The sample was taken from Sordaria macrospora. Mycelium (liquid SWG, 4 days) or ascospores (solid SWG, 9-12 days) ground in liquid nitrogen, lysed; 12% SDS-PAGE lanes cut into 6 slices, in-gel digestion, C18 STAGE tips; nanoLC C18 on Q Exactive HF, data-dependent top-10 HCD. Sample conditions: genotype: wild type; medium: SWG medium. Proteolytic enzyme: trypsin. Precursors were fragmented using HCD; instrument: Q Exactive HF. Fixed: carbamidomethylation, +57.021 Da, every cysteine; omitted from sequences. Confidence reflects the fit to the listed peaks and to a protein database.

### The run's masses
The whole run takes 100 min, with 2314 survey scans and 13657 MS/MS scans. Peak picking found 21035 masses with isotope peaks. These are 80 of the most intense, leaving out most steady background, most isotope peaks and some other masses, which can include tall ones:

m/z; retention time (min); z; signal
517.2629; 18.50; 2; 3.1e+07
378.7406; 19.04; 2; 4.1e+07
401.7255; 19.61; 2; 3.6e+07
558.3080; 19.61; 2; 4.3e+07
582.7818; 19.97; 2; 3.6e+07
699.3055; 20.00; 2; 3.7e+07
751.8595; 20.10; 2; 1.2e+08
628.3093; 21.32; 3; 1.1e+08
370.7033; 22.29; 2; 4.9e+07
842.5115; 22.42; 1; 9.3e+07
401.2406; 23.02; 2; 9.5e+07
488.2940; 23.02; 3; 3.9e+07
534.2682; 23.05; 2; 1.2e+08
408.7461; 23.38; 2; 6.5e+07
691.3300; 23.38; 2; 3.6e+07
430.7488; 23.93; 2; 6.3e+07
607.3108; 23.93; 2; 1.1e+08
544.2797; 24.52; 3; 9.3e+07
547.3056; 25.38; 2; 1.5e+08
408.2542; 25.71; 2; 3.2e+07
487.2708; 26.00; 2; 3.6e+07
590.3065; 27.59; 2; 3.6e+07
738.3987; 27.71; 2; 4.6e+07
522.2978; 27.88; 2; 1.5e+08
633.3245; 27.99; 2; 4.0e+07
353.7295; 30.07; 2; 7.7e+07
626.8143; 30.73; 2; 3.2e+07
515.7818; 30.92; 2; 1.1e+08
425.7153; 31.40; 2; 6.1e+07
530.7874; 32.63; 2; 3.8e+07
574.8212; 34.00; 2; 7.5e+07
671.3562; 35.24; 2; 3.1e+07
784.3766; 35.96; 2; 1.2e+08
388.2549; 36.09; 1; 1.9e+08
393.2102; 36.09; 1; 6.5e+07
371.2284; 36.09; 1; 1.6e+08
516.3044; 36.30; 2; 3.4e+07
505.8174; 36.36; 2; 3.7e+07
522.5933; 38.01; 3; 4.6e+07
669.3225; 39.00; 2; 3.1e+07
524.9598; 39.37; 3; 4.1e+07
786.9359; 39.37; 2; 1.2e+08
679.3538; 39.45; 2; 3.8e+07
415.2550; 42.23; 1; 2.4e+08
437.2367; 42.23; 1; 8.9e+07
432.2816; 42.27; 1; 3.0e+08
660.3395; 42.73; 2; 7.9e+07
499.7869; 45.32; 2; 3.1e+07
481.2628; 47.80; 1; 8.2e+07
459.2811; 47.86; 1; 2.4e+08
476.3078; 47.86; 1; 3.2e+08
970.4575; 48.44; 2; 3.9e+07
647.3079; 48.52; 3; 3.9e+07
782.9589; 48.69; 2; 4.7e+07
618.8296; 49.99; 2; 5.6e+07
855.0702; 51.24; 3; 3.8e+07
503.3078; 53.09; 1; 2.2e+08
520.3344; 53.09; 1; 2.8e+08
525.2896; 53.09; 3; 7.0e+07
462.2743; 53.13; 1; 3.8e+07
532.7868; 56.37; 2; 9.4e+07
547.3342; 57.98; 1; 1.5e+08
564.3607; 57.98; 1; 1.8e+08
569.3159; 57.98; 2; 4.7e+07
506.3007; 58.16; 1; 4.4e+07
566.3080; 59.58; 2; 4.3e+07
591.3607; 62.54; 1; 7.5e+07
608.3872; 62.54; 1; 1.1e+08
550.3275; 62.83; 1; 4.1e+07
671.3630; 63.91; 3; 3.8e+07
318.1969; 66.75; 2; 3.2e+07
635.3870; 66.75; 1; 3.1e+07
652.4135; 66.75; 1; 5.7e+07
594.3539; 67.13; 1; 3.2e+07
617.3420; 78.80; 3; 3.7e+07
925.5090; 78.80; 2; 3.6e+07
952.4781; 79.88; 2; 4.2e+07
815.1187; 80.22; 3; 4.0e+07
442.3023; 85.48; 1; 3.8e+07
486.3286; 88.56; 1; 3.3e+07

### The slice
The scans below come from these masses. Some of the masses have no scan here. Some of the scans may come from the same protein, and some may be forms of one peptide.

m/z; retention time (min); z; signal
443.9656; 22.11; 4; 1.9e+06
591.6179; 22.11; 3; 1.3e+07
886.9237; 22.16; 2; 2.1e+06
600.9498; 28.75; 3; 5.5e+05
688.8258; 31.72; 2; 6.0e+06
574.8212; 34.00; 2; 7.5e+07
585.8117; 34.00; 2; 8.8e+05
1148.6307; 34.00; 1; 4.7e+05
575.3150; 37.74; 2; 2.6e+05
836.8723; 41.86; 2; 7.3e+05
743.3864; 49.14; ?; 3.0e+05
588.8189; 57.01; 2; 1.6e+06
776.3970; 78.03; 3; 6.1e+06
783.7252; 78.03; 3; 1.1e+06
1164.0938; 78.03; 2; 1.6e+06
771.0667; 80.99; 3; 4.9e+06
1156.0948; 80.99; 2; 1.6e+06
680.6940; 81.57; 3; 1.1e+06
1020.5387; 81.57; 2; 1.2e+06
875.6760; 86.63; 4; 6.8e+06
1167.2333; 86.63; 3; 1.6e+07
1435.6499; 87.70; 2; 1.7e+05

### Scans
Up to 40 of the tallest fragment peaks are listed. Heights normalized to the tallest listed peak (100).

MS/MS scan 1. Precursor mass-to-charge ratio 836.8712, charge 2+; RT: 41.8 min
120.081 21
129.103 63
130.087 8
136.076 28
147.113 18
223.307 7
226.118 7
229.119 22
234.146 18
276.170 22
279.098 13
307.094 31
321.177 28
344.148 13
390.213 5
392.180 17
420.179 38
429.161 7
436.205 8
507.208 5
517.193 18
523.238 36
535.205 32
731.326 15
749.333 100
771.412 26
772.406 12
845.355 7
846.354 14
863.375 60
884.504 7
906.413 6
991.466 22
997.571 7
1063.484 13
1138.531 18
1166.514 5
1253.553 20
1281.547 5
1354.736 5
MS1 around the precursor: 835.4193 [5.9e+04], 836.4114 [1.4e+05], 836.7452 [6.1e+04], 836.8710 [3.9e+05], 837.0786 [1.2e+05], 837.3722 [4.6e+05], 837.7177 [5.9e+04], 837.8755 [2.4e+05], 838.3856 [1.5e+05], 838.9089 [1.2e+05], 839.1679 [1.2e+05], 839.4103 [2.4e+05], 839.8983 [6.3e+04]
Peak annotations: y1 147.113; y2 234.146; y3 321.177; y4 436.205; y5 523.238; y7 749.333; y8 863.375; y9 991.466; y10 1138.531; b2 307.094; b3 420.179; b4 535.205; y1-H2O 129.103; y1-NH3 130.087; y7-H2O 731.326; y8-NH3 846.354; b4-H2O 517.193; a2 279.098; a3 392.180; a4 507.208; int. DL 229.119; int. FK 276.170; int. DLD 344.148; int. FKN 390.213; int. PESD 429.161; Imm-F 120.081; Imm-Y 136.076
Proposed peptides:
1) [Formyl]-YDLDFKNPESDSSK (0.90)
Protein: Enolase (SMACR_00379, A0A8S8ZQ61)

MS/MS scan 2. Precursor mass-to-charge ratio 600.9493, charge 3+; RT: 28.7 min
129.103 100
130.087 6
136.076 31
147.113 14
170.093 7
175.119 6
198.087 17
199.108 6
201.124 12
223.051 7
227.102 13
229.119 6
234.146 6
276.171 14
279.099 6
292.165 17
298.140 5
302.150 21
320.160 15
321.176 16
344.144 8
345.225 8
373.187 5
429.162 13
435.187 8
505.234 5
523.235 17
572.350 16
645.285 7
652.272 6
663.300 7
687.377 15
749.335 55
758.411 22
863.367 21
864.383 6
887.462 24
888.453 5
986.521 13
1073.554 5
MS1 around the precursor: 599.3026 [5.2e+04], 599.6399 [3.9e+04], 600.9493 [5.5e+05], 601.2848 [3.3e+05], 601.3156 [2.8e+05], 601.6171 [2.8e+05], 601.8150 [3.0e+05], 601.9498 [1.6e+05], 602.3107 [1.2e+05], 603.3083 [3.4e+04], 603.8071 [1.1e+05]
Relative to scan 1, the neutral mass is about 128.10 Da heavier. Recurring here: that scan's y1, y2, y3, y5, y7 and y8. Moved by the same mass: that scan's b2 to 435.187 (b3 here), b4 to 663.300 (b5 here).
Peak annotations: y1 147.113; y2 234.146; y3 321.176; y5 523.235; y6 652.272; y7 749.335; y8 863.367; b2 320.160; b3 435.187; b5 663.300; y1-NH3 130.087; b2-H2O 302.150; b5-H2O 645.285; a1 129.103; a2 292.165; int. PE-CO 199.108; int. DL-CO 201.124; int. PE 227.102; int. DL 229.119; int. FK 276.171; int. YD 279.099; int. DLD 344.144; int. PESD 429.162; Imm-Y 136.076
Proposed peptides:
1) [Formyl]-KYDLDFKNPESDSSK (0.80)
2) something unlisted (0.20)
Protein: Enolase (SMACR_00379, A0A8S8ZQ61), if the peptide is right

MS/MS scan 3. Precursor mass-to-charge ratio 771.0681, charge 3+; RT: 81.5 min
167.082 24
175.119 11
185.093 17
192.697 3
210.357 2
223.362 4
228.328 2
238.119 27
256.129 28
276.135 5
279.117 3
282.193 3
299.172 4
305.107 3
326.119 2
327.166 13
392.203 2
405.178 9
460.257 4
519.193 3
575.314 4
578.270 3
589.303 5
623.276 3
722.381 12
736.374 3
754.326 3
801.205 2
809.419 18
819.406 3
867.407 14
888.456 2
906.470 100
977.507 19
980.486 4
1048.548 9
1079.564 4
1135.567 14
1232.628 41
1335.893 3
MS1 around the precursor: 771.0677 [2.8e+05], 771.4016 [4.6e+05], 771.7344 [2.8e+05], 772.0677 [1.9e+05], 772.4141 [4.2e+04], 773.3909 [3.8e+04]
Peak annotations: y1 175.119; y5 575.314; y6 722.381; y7 809.419; y8 906.470; y9 977.507; y10 1048.548; y11 1135.567; y12 1232.628; b4 460.257; b5 589.303; b6 736.374; b7 867.407; b8 980.486; b9 1079.564; y8-H2O 888.456; int. PS-H2O 167.082; int. PS 185.093; int. PSA-H2O 238.119; int. PSA 256.129; int. FQ 276.135; int. FM 279.117; int. PSAA 327.166; int. FMI 392.203; int. FQE 405.178
Proposed peptides:
1) LAFQEFMIVPSAAPSFSEALR (0.99)
Protein: Enolase (SMACR_00379, A0A8S8ZQ61)

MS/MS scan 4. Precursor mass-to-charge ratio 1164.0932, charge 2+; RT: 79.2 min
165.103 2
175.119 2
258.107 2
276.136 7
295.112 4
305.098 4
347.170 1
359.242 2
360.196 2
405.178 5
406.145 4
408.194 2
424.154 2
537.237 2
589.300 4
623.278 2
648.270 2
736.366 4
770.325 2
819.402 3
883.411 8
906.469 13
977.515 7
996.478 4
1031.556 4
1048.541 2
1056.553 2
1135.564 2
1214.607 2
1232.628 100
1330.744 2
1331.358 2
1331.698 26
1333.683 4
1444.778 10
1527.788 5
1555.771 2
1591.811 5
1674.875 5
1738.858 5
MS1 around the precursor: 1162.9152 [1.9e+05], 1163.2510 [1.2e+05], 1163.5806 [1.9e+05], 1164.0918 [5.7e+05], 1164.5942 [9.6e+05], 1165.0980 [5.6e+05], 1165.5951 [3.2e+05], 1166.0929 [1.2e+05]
Against scan 3, the neutral mass is about 15.99 Da heavier. The peaks in common include that scan's b5, b6, y1, y8, y9, y10, y11 and y12. Shifted by that mass: scan 3's b7 to 883.411, b8 to 996.478.
Peak annotations: y1 175.119; y3 359.242; y8 906.469; y9 977.515; y10 1048.541; y11 1135.564; y12 1232.628; y13 1331.698; y14 1444.778; y15 1591.811; y16 1738.858; b5 589.300; b6 736.366; b7 883.411; b8 996.478; y12-H2O 1214.607; b7-CH4SO 819.402; b9-CH4SO 1031.556; int. QE 258.107; int. FQ 276.136; int. FM[Oxidation] 295.112; int. AFQ 347.170; int. M[Oxidation]IV 360.196; int. FQE 405.178; int. EFM[Oxidation]-H2O 406.145; int. FM[Oxidation]I 408.194; int. EFM[Oxidation] 424.154; int. EFM[Oxidation]I 537.237
Proposed peptides:
1) LAFQEFM[Oxidation]IVPSAAPSFSEALR (0.99)
Protein: Enolase (SMACR_00379, A0A8S8ZQ61)

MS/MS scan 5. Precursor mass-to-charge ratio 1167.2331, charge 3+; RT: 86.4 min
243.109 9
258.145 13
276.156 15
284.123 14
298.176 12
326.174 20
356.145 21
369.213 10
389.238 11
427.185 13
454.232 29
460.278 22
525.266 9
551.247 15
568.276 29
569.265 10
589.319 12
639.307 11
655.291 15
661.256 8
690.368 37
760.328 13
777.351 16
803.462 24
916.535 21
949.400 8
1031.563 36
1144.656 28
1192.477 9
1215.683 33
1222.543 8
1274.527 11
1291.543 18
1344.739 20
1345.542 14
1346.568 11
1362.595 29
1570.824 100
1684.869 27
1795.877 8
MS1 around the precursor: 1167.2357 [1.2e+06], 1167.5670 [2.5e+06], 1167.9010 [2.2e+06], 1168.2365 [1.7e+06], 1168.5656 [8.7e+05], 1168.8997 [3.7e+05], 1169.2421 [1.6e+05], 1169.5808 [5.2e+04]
Peak annotations: y2 276.156; y3 389.238; y4 460.278; y5 589.319; y6 690.368; y7 803.462; y8 916.535; y9 1031.563; y10 1144.656; y11 1215.683; y12 1344.739; y14 1570.824; y15 1684.869; b8 777.351; b10 949.400; b13 1192.477; b14 1291.543; b15 1362.595; y2-H2O 258.145; y16-NH3 1795.877; b7-NH3 661.256; b8-NH3 760.328; b14-NH3 1274.527; int. QN 243.109; int. APD 284.123; int. PDI 326.174; int. PEE 356.145; int. PEEA 427.185; int. PDIQ 454.232; int. PDIQN 568.276; int. PEEALD 655.291
Proposed peptides:
1) YGQSAGNVGDEGGVAPDIQNPEEALDLITEAIEK (0.99)
Protein: Enolase (SMACR_00379, A0A8S8ZQ61)

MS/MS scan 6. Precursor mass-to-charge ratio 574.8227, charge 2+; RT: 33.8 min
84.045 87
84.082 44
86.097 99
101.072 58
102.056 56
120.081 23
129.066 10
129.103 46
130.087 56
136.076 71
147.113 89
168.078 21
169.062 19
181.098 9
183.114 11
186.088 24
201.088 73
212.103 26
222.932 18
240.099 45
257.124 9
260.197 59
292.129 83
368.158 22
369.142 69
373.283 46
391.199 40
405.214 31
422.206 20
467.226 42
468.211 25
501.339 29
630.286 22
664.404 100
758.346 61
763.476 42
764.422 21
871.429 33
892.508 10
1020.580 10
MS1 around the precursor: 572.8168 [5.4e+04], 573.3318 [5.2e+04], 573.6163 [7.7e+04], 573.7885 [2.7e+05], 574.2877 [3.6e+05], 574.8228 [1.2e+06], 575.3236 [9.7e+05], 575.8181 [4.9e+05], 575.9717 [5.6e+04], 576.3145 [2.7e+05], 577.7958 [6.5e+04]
Peak annotations: y1 147.113; y2 260.197; y3 373.283; y4 501.339; y5 664.404; y6 763.476; y7 892.508; y9 1020.580; b2 186.088; b3 257.124; y1-H2O 129.103; y1-NH3 130.087; b2-H2O 168.078; b2-NH3 169.062; b3-NH3 240.099; b4-H2O 368.158; b4-NH3 369.142; b5-H2O 467.226; b5-NH3 468.211; b6-H2O 630.286; b7-H2O 758.346; b8-H2O 871.429; a1 101.072; int. GA 129.066; int. AE 201.088; int. YQ 292.129; int. VYQ 391.199; int. YQI 405.214; Imm-E-H2O 84.045; Imm-K-NH3 84.082; Imm-L/I 86.097; Imm-E 102.056; Imm-Y 136.076
Proposed peptides:
1) QGAEVYQILK (0.99)
Protein: Enolase (SMACR_00379, A0A8S8ZQ61)

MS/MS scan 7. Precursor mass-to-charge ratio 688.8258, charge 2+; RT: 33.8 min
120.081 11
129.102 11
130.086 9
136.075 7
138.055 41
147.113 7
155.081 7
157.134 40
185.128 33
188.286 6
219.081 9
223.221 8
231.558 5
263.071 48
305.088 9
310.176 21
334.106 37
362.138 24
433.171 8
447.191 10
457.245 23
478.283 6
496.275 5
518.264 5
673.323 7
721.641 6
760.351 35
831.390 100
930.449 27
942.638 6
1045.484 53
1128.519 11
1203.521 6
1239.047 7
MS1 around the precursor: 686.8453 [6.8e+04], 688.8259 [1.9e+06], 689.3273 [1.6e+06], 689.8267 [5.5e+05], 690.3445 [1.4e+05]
Peak annotations: y1 147.113; y2 310.176; y3 457.245; y5 673.323; y6 760.351; y7 831.390; y8 930.449; y9 1045.484; b2 185.128; b4 447.191; y1-H2O 129.102; y1-NH3 130.086; y10-CH4SO 1128.519; a2 157.134; int. AM[Oxidation] 219.081; int. M[Oxidation]D 263.071; int. AM[Oxidation]D 334.106; int. M[Oxidation]DV 362.138; Imm-F 120.081; Imm-Y 136.075
Proposed peptides:
1) IAM[Oxidation]DVASSEFYK (0.99)
Protein: Enolase (SMACR_00379, A0A8S8ZQ61)

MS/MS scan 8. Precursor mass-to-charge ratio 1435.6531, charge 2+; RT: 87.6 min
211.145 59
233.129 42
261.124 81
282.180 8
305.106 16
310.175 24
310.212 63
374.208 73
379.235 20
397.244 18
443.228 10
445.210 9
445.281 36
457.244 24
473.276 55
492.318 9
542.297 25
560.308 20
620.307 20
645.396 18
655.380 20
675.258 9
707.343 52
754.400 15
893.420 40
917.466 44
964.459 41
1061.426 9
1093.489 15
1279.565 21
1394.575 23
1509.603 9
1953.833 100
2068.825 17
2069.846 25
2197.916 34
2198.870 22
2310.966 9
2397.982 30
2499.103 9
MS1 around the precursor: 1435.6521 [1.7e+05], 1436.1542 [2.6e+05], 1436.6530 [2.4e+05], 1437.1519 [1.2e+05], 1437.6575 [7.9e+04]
Peak annotations: y2 310.175; y3 457.244; y4 620.307; y5 707.343; y6 893.420; y7 964.459; y8 1093.489; y9 1279.565; y15 1953.833; y16 2068.825; y17 2197.916; y18 2310.966; y19 2397.982; b2 261.124; b3 374.208; b4 473.276; b5 560.308; b8 917.466; b5-H2O 542.297; b6-H2O 655.380; a2 233.129; a4 445.281; int. PI 211.145; int. PIV 310.212; int. PIVS 397.244; int. PFAE 445.210; int. PFAEDD 675.258
Proposed peptides:
1) YPIVSIEDPFAEDDWEAWSYFYK (0.99)
Protein: Enolase (SMACR_00379, A0A8S8ZQ61)

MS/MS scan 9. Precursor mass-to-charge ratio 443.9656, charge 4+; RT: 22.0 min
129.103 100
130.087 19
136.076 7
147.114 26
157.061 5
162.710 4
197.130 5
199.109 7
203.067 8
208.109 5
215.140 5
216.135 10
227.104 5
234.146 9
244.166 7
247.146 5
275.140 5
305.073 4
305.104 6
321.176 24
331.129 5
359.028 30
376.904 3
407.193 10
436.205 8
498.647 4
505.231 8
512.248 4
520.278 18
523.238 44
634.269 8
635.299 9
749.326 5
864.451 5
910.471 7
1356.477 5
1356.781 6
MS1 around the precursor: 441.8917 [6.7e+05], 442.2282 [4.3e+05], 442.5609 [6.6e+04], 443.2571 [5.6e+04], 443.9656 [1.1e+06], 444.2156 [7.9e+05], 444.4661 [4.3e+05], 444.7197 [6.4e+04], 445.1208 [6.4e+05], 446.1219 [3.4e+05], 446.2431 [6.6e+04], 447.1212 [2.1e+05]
Compared with scan 1, the neutral mass is about 100.11 Da heavier. Recurring here: scan 1's y1, y2, y3, y4, y5 and y7. Shifted by that mass: scan 1's b2 to 407.193 (b3 here), b3 to 520.278 (b4 here), b4 to 635.299 (b5 here).
Peak annotations: y1 147.114; y2 234.146; y3 321.176; y4 436.205; y5 523.238; y7 749.326; b3 407.193; b4 520.278; b5 635.299; b7 910.471; y1-H2O 129.103; y1-NH3 130.087; y2-H2O 216.135; y5-H2O 505.231; y6-H2O 634.269; b2-NH3 275.140; int. PE-CO 199.109; int. SD 203.067; int. PE 227.104; Imm-Y 136.076
Proposed peptides:
1) KYDLDFKNPESDSSK (0.99)
Protein: Enolase (SMACR_00379, A0A8S8ZQ61)

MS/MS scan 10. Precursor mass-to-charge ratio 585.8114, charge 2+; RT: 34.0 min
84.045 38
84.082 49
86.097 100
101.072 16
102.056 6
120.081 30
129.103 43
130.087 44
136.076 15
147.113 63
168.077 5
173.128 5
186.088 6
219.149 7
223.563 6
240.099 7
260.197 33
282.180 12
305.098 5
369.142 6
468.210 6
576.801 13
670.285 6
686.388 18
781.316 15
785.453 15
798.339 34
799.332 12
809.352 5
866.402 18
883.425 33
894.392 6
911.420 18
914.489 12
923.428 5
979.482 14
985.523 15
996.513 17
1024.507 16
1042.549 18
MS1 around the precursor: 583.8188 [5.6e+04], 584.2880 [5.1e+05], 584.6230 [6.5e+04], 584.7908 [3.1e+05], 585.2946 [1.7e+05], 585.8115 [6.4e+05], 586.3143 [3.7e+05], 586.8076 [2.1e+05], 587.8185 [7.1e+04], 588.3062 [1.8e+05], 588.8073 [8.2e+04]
Peak annotations: no ion series assigned
Proposed peptides: unknown

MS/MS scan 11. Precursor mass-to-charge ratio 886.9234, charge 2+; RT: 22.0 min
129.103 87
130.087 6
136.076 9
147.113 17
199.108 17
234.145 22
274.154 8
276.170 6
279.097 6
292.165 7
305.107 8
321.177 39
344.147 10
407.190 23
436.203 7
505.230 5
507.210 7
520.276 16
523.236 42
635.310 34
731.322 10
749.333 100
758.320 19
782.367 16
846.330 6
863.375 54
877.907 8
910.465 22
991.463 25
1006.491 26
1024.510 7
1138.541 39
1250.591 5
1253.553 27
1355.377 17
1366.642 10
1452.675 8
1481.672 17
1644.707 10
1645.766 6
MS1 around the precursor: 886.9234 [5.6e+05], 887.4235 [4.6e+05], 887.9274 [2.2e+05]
Same neutral mass as scan 9, in a different charge state and at about the same time. The peaks in common include that scan's b5, b7, y1, y2, y3, y4, y5 and y7.
Peak annotations: y1 147.113; y2 234.145; y3 321.177; y4 436.203; y5 523.236; y7 749.333; y8 863.375; y9 991.463; y10 1138.541; y11 1253.553; y12 1366.642; y13 1481.672; y14 1644.707; b2 292.165; b3 407.190; b4 520.276; b5 635.310; b6 782.367; b7 910.465; b8 1024.510; b10 1250.591; b12 1452.675; y1-H2O 129.103; y1-NH3 130.087; y5-H2O 505.230; y7-H2O 731.322; b2-H2O 274.154; b8-H2O 1006.491; precursor-H2O^2 877.907; int. FK 276.170; int. YD 279.097; int. DLD 344.147; int. YDLD 507.210; Imm-Y 136.076
Proposed peptides:
1) KYDLDFKNPESDSSK (0.99)
Protein: Enolase (SMACR_00379, A0A8S8ZQ61)

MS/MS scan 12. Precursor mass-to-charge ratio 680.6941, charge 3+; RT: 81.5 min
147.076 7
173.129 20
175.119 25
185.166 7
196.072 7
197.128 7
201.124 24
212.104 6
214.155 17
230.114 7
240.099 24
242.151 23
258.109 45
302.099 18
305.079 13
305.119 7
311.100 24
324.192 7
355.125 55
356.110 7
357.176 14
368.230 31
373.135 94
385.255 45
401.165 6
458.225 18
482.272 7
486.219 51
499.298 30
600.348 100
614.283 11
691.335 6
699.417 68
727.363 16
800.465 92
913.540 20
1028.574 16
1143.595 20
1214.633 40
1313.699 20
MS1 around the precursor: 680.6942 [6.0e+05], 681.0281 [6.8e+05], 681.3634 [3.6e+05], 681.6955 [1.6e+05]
Peak annotations: y1 175.119; y3 385.255; y4 499.298; y5 600.348; y6 699.417; y7 800.465; y8 913.540; y9 1028.574; y10 1143.595; y11 1214.633; y12 1313.699; b2 258.109; b3 373.135; b4 486.219; b5 614.283; b6 727.363; y3-NH3 368.230; y4-NH3 482.272; b2-H2O 240.099; b3-H2O 355.125; b3-NH3 356.110; a2 230.114; a4 458.225; int. TV-CO 173.129; int. TV 201.124; int. NP 212.104; int. IQ-CO 214.155; int. IQ 242.151; int. ADD 302.099; int. QDI 357.176; int. VADD 401.165
Proposed peptides:
1) [Formyl]-TQDIQLVADDLTVTNPIR (0.85)
2) something unlisted (0.15)
Protein: Enolase (SMACR_00379, A0A8S8ZQ61)

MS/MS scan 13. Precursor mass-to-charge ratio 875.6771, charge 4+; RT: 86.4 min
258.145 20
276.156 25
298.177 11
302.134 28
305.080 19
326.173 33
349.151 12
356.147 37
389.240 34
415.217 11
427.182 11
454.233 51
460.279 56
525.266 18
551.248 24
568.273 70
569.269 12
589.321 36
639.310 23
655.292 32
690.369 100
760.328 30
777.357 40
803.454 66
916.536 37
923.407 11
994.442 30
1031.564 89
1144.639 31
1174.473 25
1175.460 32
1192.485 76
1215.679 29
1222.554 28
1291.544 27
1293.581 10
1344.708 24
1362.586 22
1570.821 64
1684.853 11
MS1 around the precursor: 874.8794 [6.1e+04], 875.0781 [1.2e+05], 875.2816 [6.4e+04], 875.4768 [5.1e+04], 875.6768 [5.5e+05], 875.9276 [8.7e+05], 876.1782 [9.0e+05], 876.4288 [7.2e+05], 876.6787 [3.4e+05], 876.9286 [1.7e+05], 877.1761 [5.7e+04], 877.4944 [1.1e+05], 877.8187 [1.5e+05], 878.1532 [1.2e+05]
The same neutral mass as scan 5, at another charge and at about the same time. Recurring here: scan 5's y6, y7, y8, y9, y10, y11, y14 and y15.
Peak annotations: y2 276.156; y3 389.240; y4 460.279; y5 589.321; y6 690.369; y7 803.454; y8 916.536; y9 1031.564; y10 1144.639; y11 1215.679; y12 1344.708; y14 1570.821; y15 1684.853; b3 349.151; b8 777.357; b13 1192.485; b14 1291.544; b15 1362.586; y2-H2O 258.145; b8-NH3 760.328; b13-H2O 1174.473; b13-NH3 1175.460; int. TEA 302.134; int. PDI 326.173; int. PEE 356.147; int. ITEA 415.217; int. PEEA 427.182; int. PDIQ 454.233; int. PDIQN 568.273; int. PEEALD 655.292
Proposed peptides:
1) YGQSAGNVGDEGGVAPDIQNPEEALDLITEAIEK (0.99)
Protein: Enolase (SMACR_00379, A0A8S8ZQ61)

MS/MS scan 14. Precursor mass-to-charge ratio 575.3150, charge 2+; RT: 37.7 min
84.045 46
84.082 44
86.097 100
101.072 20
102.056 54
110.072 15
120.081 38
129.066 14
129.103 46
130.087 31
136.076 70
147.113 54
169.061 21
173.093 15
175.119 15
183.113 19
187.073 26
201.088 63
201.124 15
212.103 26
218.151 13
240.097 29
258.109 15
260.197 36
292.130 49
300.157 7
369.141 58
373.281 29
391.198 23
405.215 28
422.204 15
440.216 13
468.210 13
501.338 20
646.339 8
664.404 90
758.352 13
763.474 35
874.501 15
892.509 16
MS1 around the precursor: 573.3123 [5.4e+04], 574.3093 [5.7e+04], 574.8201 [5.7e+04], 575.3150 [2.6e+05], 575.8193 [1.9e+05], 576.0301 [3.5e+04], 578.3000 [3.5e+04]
Compared with scan 6, the neutral mass is about 0.98 Da heavier. Shared peaks include scan 6's y1, y2, y3, y4, y5, y6 and y7. Shifted by that mass: scan 6's b2 to 187.073, b3 to 258.109.
Peak annotations: y1 147.113; y2 260.197; y3 373.281; y4 501.338; y5 664.404; y6 763.474; y7 892.509; b2 187.073; b3 258.109; y1-H2O 129.103; y1-NH3 130.087; y7-H2O 874.501; b2-H2O 169.061; b3-H2O 240.097; b4-H2O 369.141; b5-H2O 468.210; a1 102.056; int. GA 129.066; int. AE-CO 173.093; int. AE 201.088; int. YQ 292.130; int. AEV 300.157; int. VYQ 391.198; int. YQI 405.215; Imm-E-H2O 84.045; Imm-K-NH3 84.082; Imm-L/I 86.097; Imm-Q 101.072; Imm-Y 136.076
Proposed peptides:
1) Q[Deamidated]GAEVYQILK (0.99)
Protein: Enolase (SMACR_00379, A0A8S8ZQ61)

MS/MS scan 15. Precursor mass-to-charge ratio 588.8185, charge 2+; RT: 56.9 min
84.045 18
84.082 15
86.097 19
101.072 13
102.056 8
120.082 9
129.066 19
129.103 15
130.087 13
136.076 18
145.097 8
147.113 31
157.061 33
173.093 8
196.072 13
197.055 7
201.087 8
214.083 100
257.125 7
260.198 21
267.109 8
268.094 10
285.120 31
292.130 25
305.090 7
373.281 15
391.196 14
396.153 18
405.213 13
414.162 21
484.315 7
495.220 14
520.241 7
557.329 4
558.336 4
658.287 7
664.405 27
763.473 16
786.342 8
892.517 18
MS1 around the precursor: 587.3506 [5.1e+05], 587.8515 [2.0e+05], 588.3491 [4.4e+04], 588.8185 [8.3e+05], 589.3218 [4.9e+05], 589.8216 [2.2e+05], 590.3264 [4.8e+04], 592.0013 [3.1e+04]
Relative to scan 6, this peptide measures about 27.99 Da heavier. Recurring here: that scan's y1, y2, y3, y5, y6 and y7. Moved by the same mass: scan 6's b2 to 214.083, b3 to 285.120.
Peak annotations: y1 147.113; y2 260.198; y3 373.281; y5 664.405; y6 763.473; y7 892.517; b1 157.061; b2 214.083; b3 285.120; b4 414.162; y1-H2O 129.103; y1-NH3 130.087; y4-NH3 484.315; b2-H2O 196.072; b2-NH3 197.055; b3-H2O 267.109; b3-NH3 268.094; b4-H2O 396.153; b5-H2O 495.220; b6-H2O 658.287; b7-H2O 786.342; a1 129.066; a3 257.125; int. AE-CO 173.093; int. AE 201.087; int. YQ 292.130; int. VYQ 391.196; int. YQI 405.213; int. EVYQ 520.241; Imm-E-H2O 84.045; Imm-K-NH3 84.082; Imm-L/I 86.097; Imm-Q 101.072; Imm-E 102.056; Imm-Y 136.076
Proposed peptides:
1) [Formyl]-QGAEVYQILK (0.75)
2) something unlisted (0.25)
Protein: Enolase (SMACR_00379, A0A8S8ZQ61), if the peptide is right

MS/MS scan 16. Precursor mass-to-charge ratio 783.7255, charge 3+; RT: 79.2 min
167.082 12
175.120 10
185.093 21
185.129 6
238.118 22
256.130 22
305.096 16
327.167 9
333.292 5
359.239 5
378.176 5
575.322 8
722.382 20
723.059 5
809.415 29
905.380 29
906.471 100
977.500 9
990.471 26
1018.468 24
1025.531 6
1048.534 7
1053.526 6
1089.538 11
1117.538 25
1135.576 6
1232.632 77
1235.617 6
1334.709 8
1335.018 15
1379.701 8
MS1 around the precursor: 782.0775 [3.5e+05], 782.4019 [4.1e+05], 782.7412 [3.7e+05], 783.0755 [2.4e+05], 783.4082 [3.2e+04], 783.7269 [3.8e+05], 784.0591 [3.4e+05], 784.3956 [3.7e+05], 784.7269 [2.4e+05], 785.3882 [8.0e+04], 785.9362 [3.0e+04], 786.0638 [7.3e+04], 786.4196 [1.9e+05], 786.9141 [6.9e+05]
Compared with scan 4, this peptide measures about 21.98 Da heavier. Shared peaks include that scan's y1, y3, y8, y9, y10, y11 and y12. Moved by the same mass: scan 4's b7 to 905.380, b8 to 1018.468.
Peak annotations: y1 175.120; y3 359.239; y5 575.322; y6 722.382; y7 809.415; y8 906.471; y9 977.500; y10 1048.534; y11 1135.576; y12 1232.632; b2 185.129; b7 905.380; b8 1018.468; b9 1117.538; b13-CH4SO 1379.701; a8 990.471; a9 1089.538; int. PS-H2O 167.082; int. PS 185.093; int. PSA-H2O 238.118; int. PSA 256.130; int. PSAA 327.167
Proposed peptides:
1) LAFQEFM[Oxidation]IVPSAAPSFSEALR, carrying a sodium ion in place of a proton (+21.982 Da) at an undetermined site (0.90)
Protein: Enolase (SMACR_00379, A0A8S8ZQ61)

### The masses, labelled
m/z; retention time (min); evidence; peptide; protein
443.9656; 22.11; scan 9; KYDLDFKNPESDSSK; Enolase (A0A8S8ZQ61)
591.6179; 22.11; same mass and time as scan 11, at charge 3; KYDLDFKNPESDSSK; Enolase (A0A8S8ZQ61)
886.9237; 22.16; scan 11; KYDLDFKNPESDSSK; Enolase (A0A8S8ZQ61)
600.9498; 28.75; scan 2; [Formyl]-KYDLDFKNPESDSSK (uncertain); Enolase (A0A8S8ZQ61), if the peptide is right
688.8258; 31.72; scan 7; IAM[Oxidation]DVASSEFYK; Enolase (A0A8S8ZQ61)
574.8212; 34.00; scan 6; QGAEVYQILK; Enolase (A0A8S8ZQ61)
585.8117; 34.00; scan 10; not assigned; -
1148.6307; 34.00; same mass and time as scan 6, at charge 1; QGAEVYQILK; Enolase (A0A8S8ZQ61)
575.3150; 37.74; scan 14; Q[Deamidated]GAEVYQILK; Enolase (A0A8S8ZQ61)
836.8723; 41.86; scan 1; [Formyl]-YDLDFKNPESDSSK; Enolase (A0A8S8ZQ61)
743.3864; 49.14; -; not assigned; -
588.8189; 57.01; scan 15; [Formyl]-QGAEVYQILK (uncertain); Enolase (A0A8S8ZQ61), if the peptide is right
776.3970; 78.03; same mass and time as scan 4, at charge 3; LAFQEFM[Oxidation]IVPSAAPSFSEALR; Enolase (A0A8S8ZQ61)
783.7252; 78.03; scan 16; LAFQEFM[Oxidation]IVPSAAPSFSEALR + a sodium ion in place of a proton (+21.982 Da) (site open); Enolase (A0A8S8ZQ61)
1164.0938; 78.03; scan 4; LAFQEFM[Oxidation]IVPSAAPSFSEALR; Enolase (A0A8S8ZQ61)
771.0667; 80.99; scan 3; LAFQEFMIVPSAAPSFSEALR; Enolase (A0A8S8ZQ61)
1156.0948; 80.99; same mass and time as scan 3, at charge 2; LAFQEFMIVPSAAPSFSEALR; Enolase (A0A8S8ZQ61)
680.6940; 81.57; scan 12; [Formyl]-TQDIQLVADDLTVTNPIR; Enolase (A0A8S8ZQ61)
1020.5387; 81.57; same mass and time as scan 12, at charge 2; [Formyl]-TQDIQLVADDLTVTNPIR; Enolase (A0A8S8ZQ61)
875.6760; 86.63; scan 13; YGQSAGNVGDEGGVAPDIQNPEEALDLITEAIEK; Enolase (A0A8S8ZQ61)
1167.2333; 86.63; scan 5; YGQSAGNVGDEGGVAPDIQNPEEALDLITEAIEK; Enolase (A0A8S8ZQ61)
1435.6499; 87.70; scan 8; YPIVSIEDPFAEDDWEAWSYFYK; Enolase (A0A8S8ZQ61)

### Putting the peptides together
- Scans 1, 3, 4, 5, 6, 7, 8, 9, 11, 12, 13, 14 and 16: 8 peptides of Enolase (SMACR_00379, A0A8S8ZQ61). These scans cover residues 164-194, 201-234, 243-254, 259-273 and 291-331 of its 438 residues. Scans 2 and 15 may belong here too.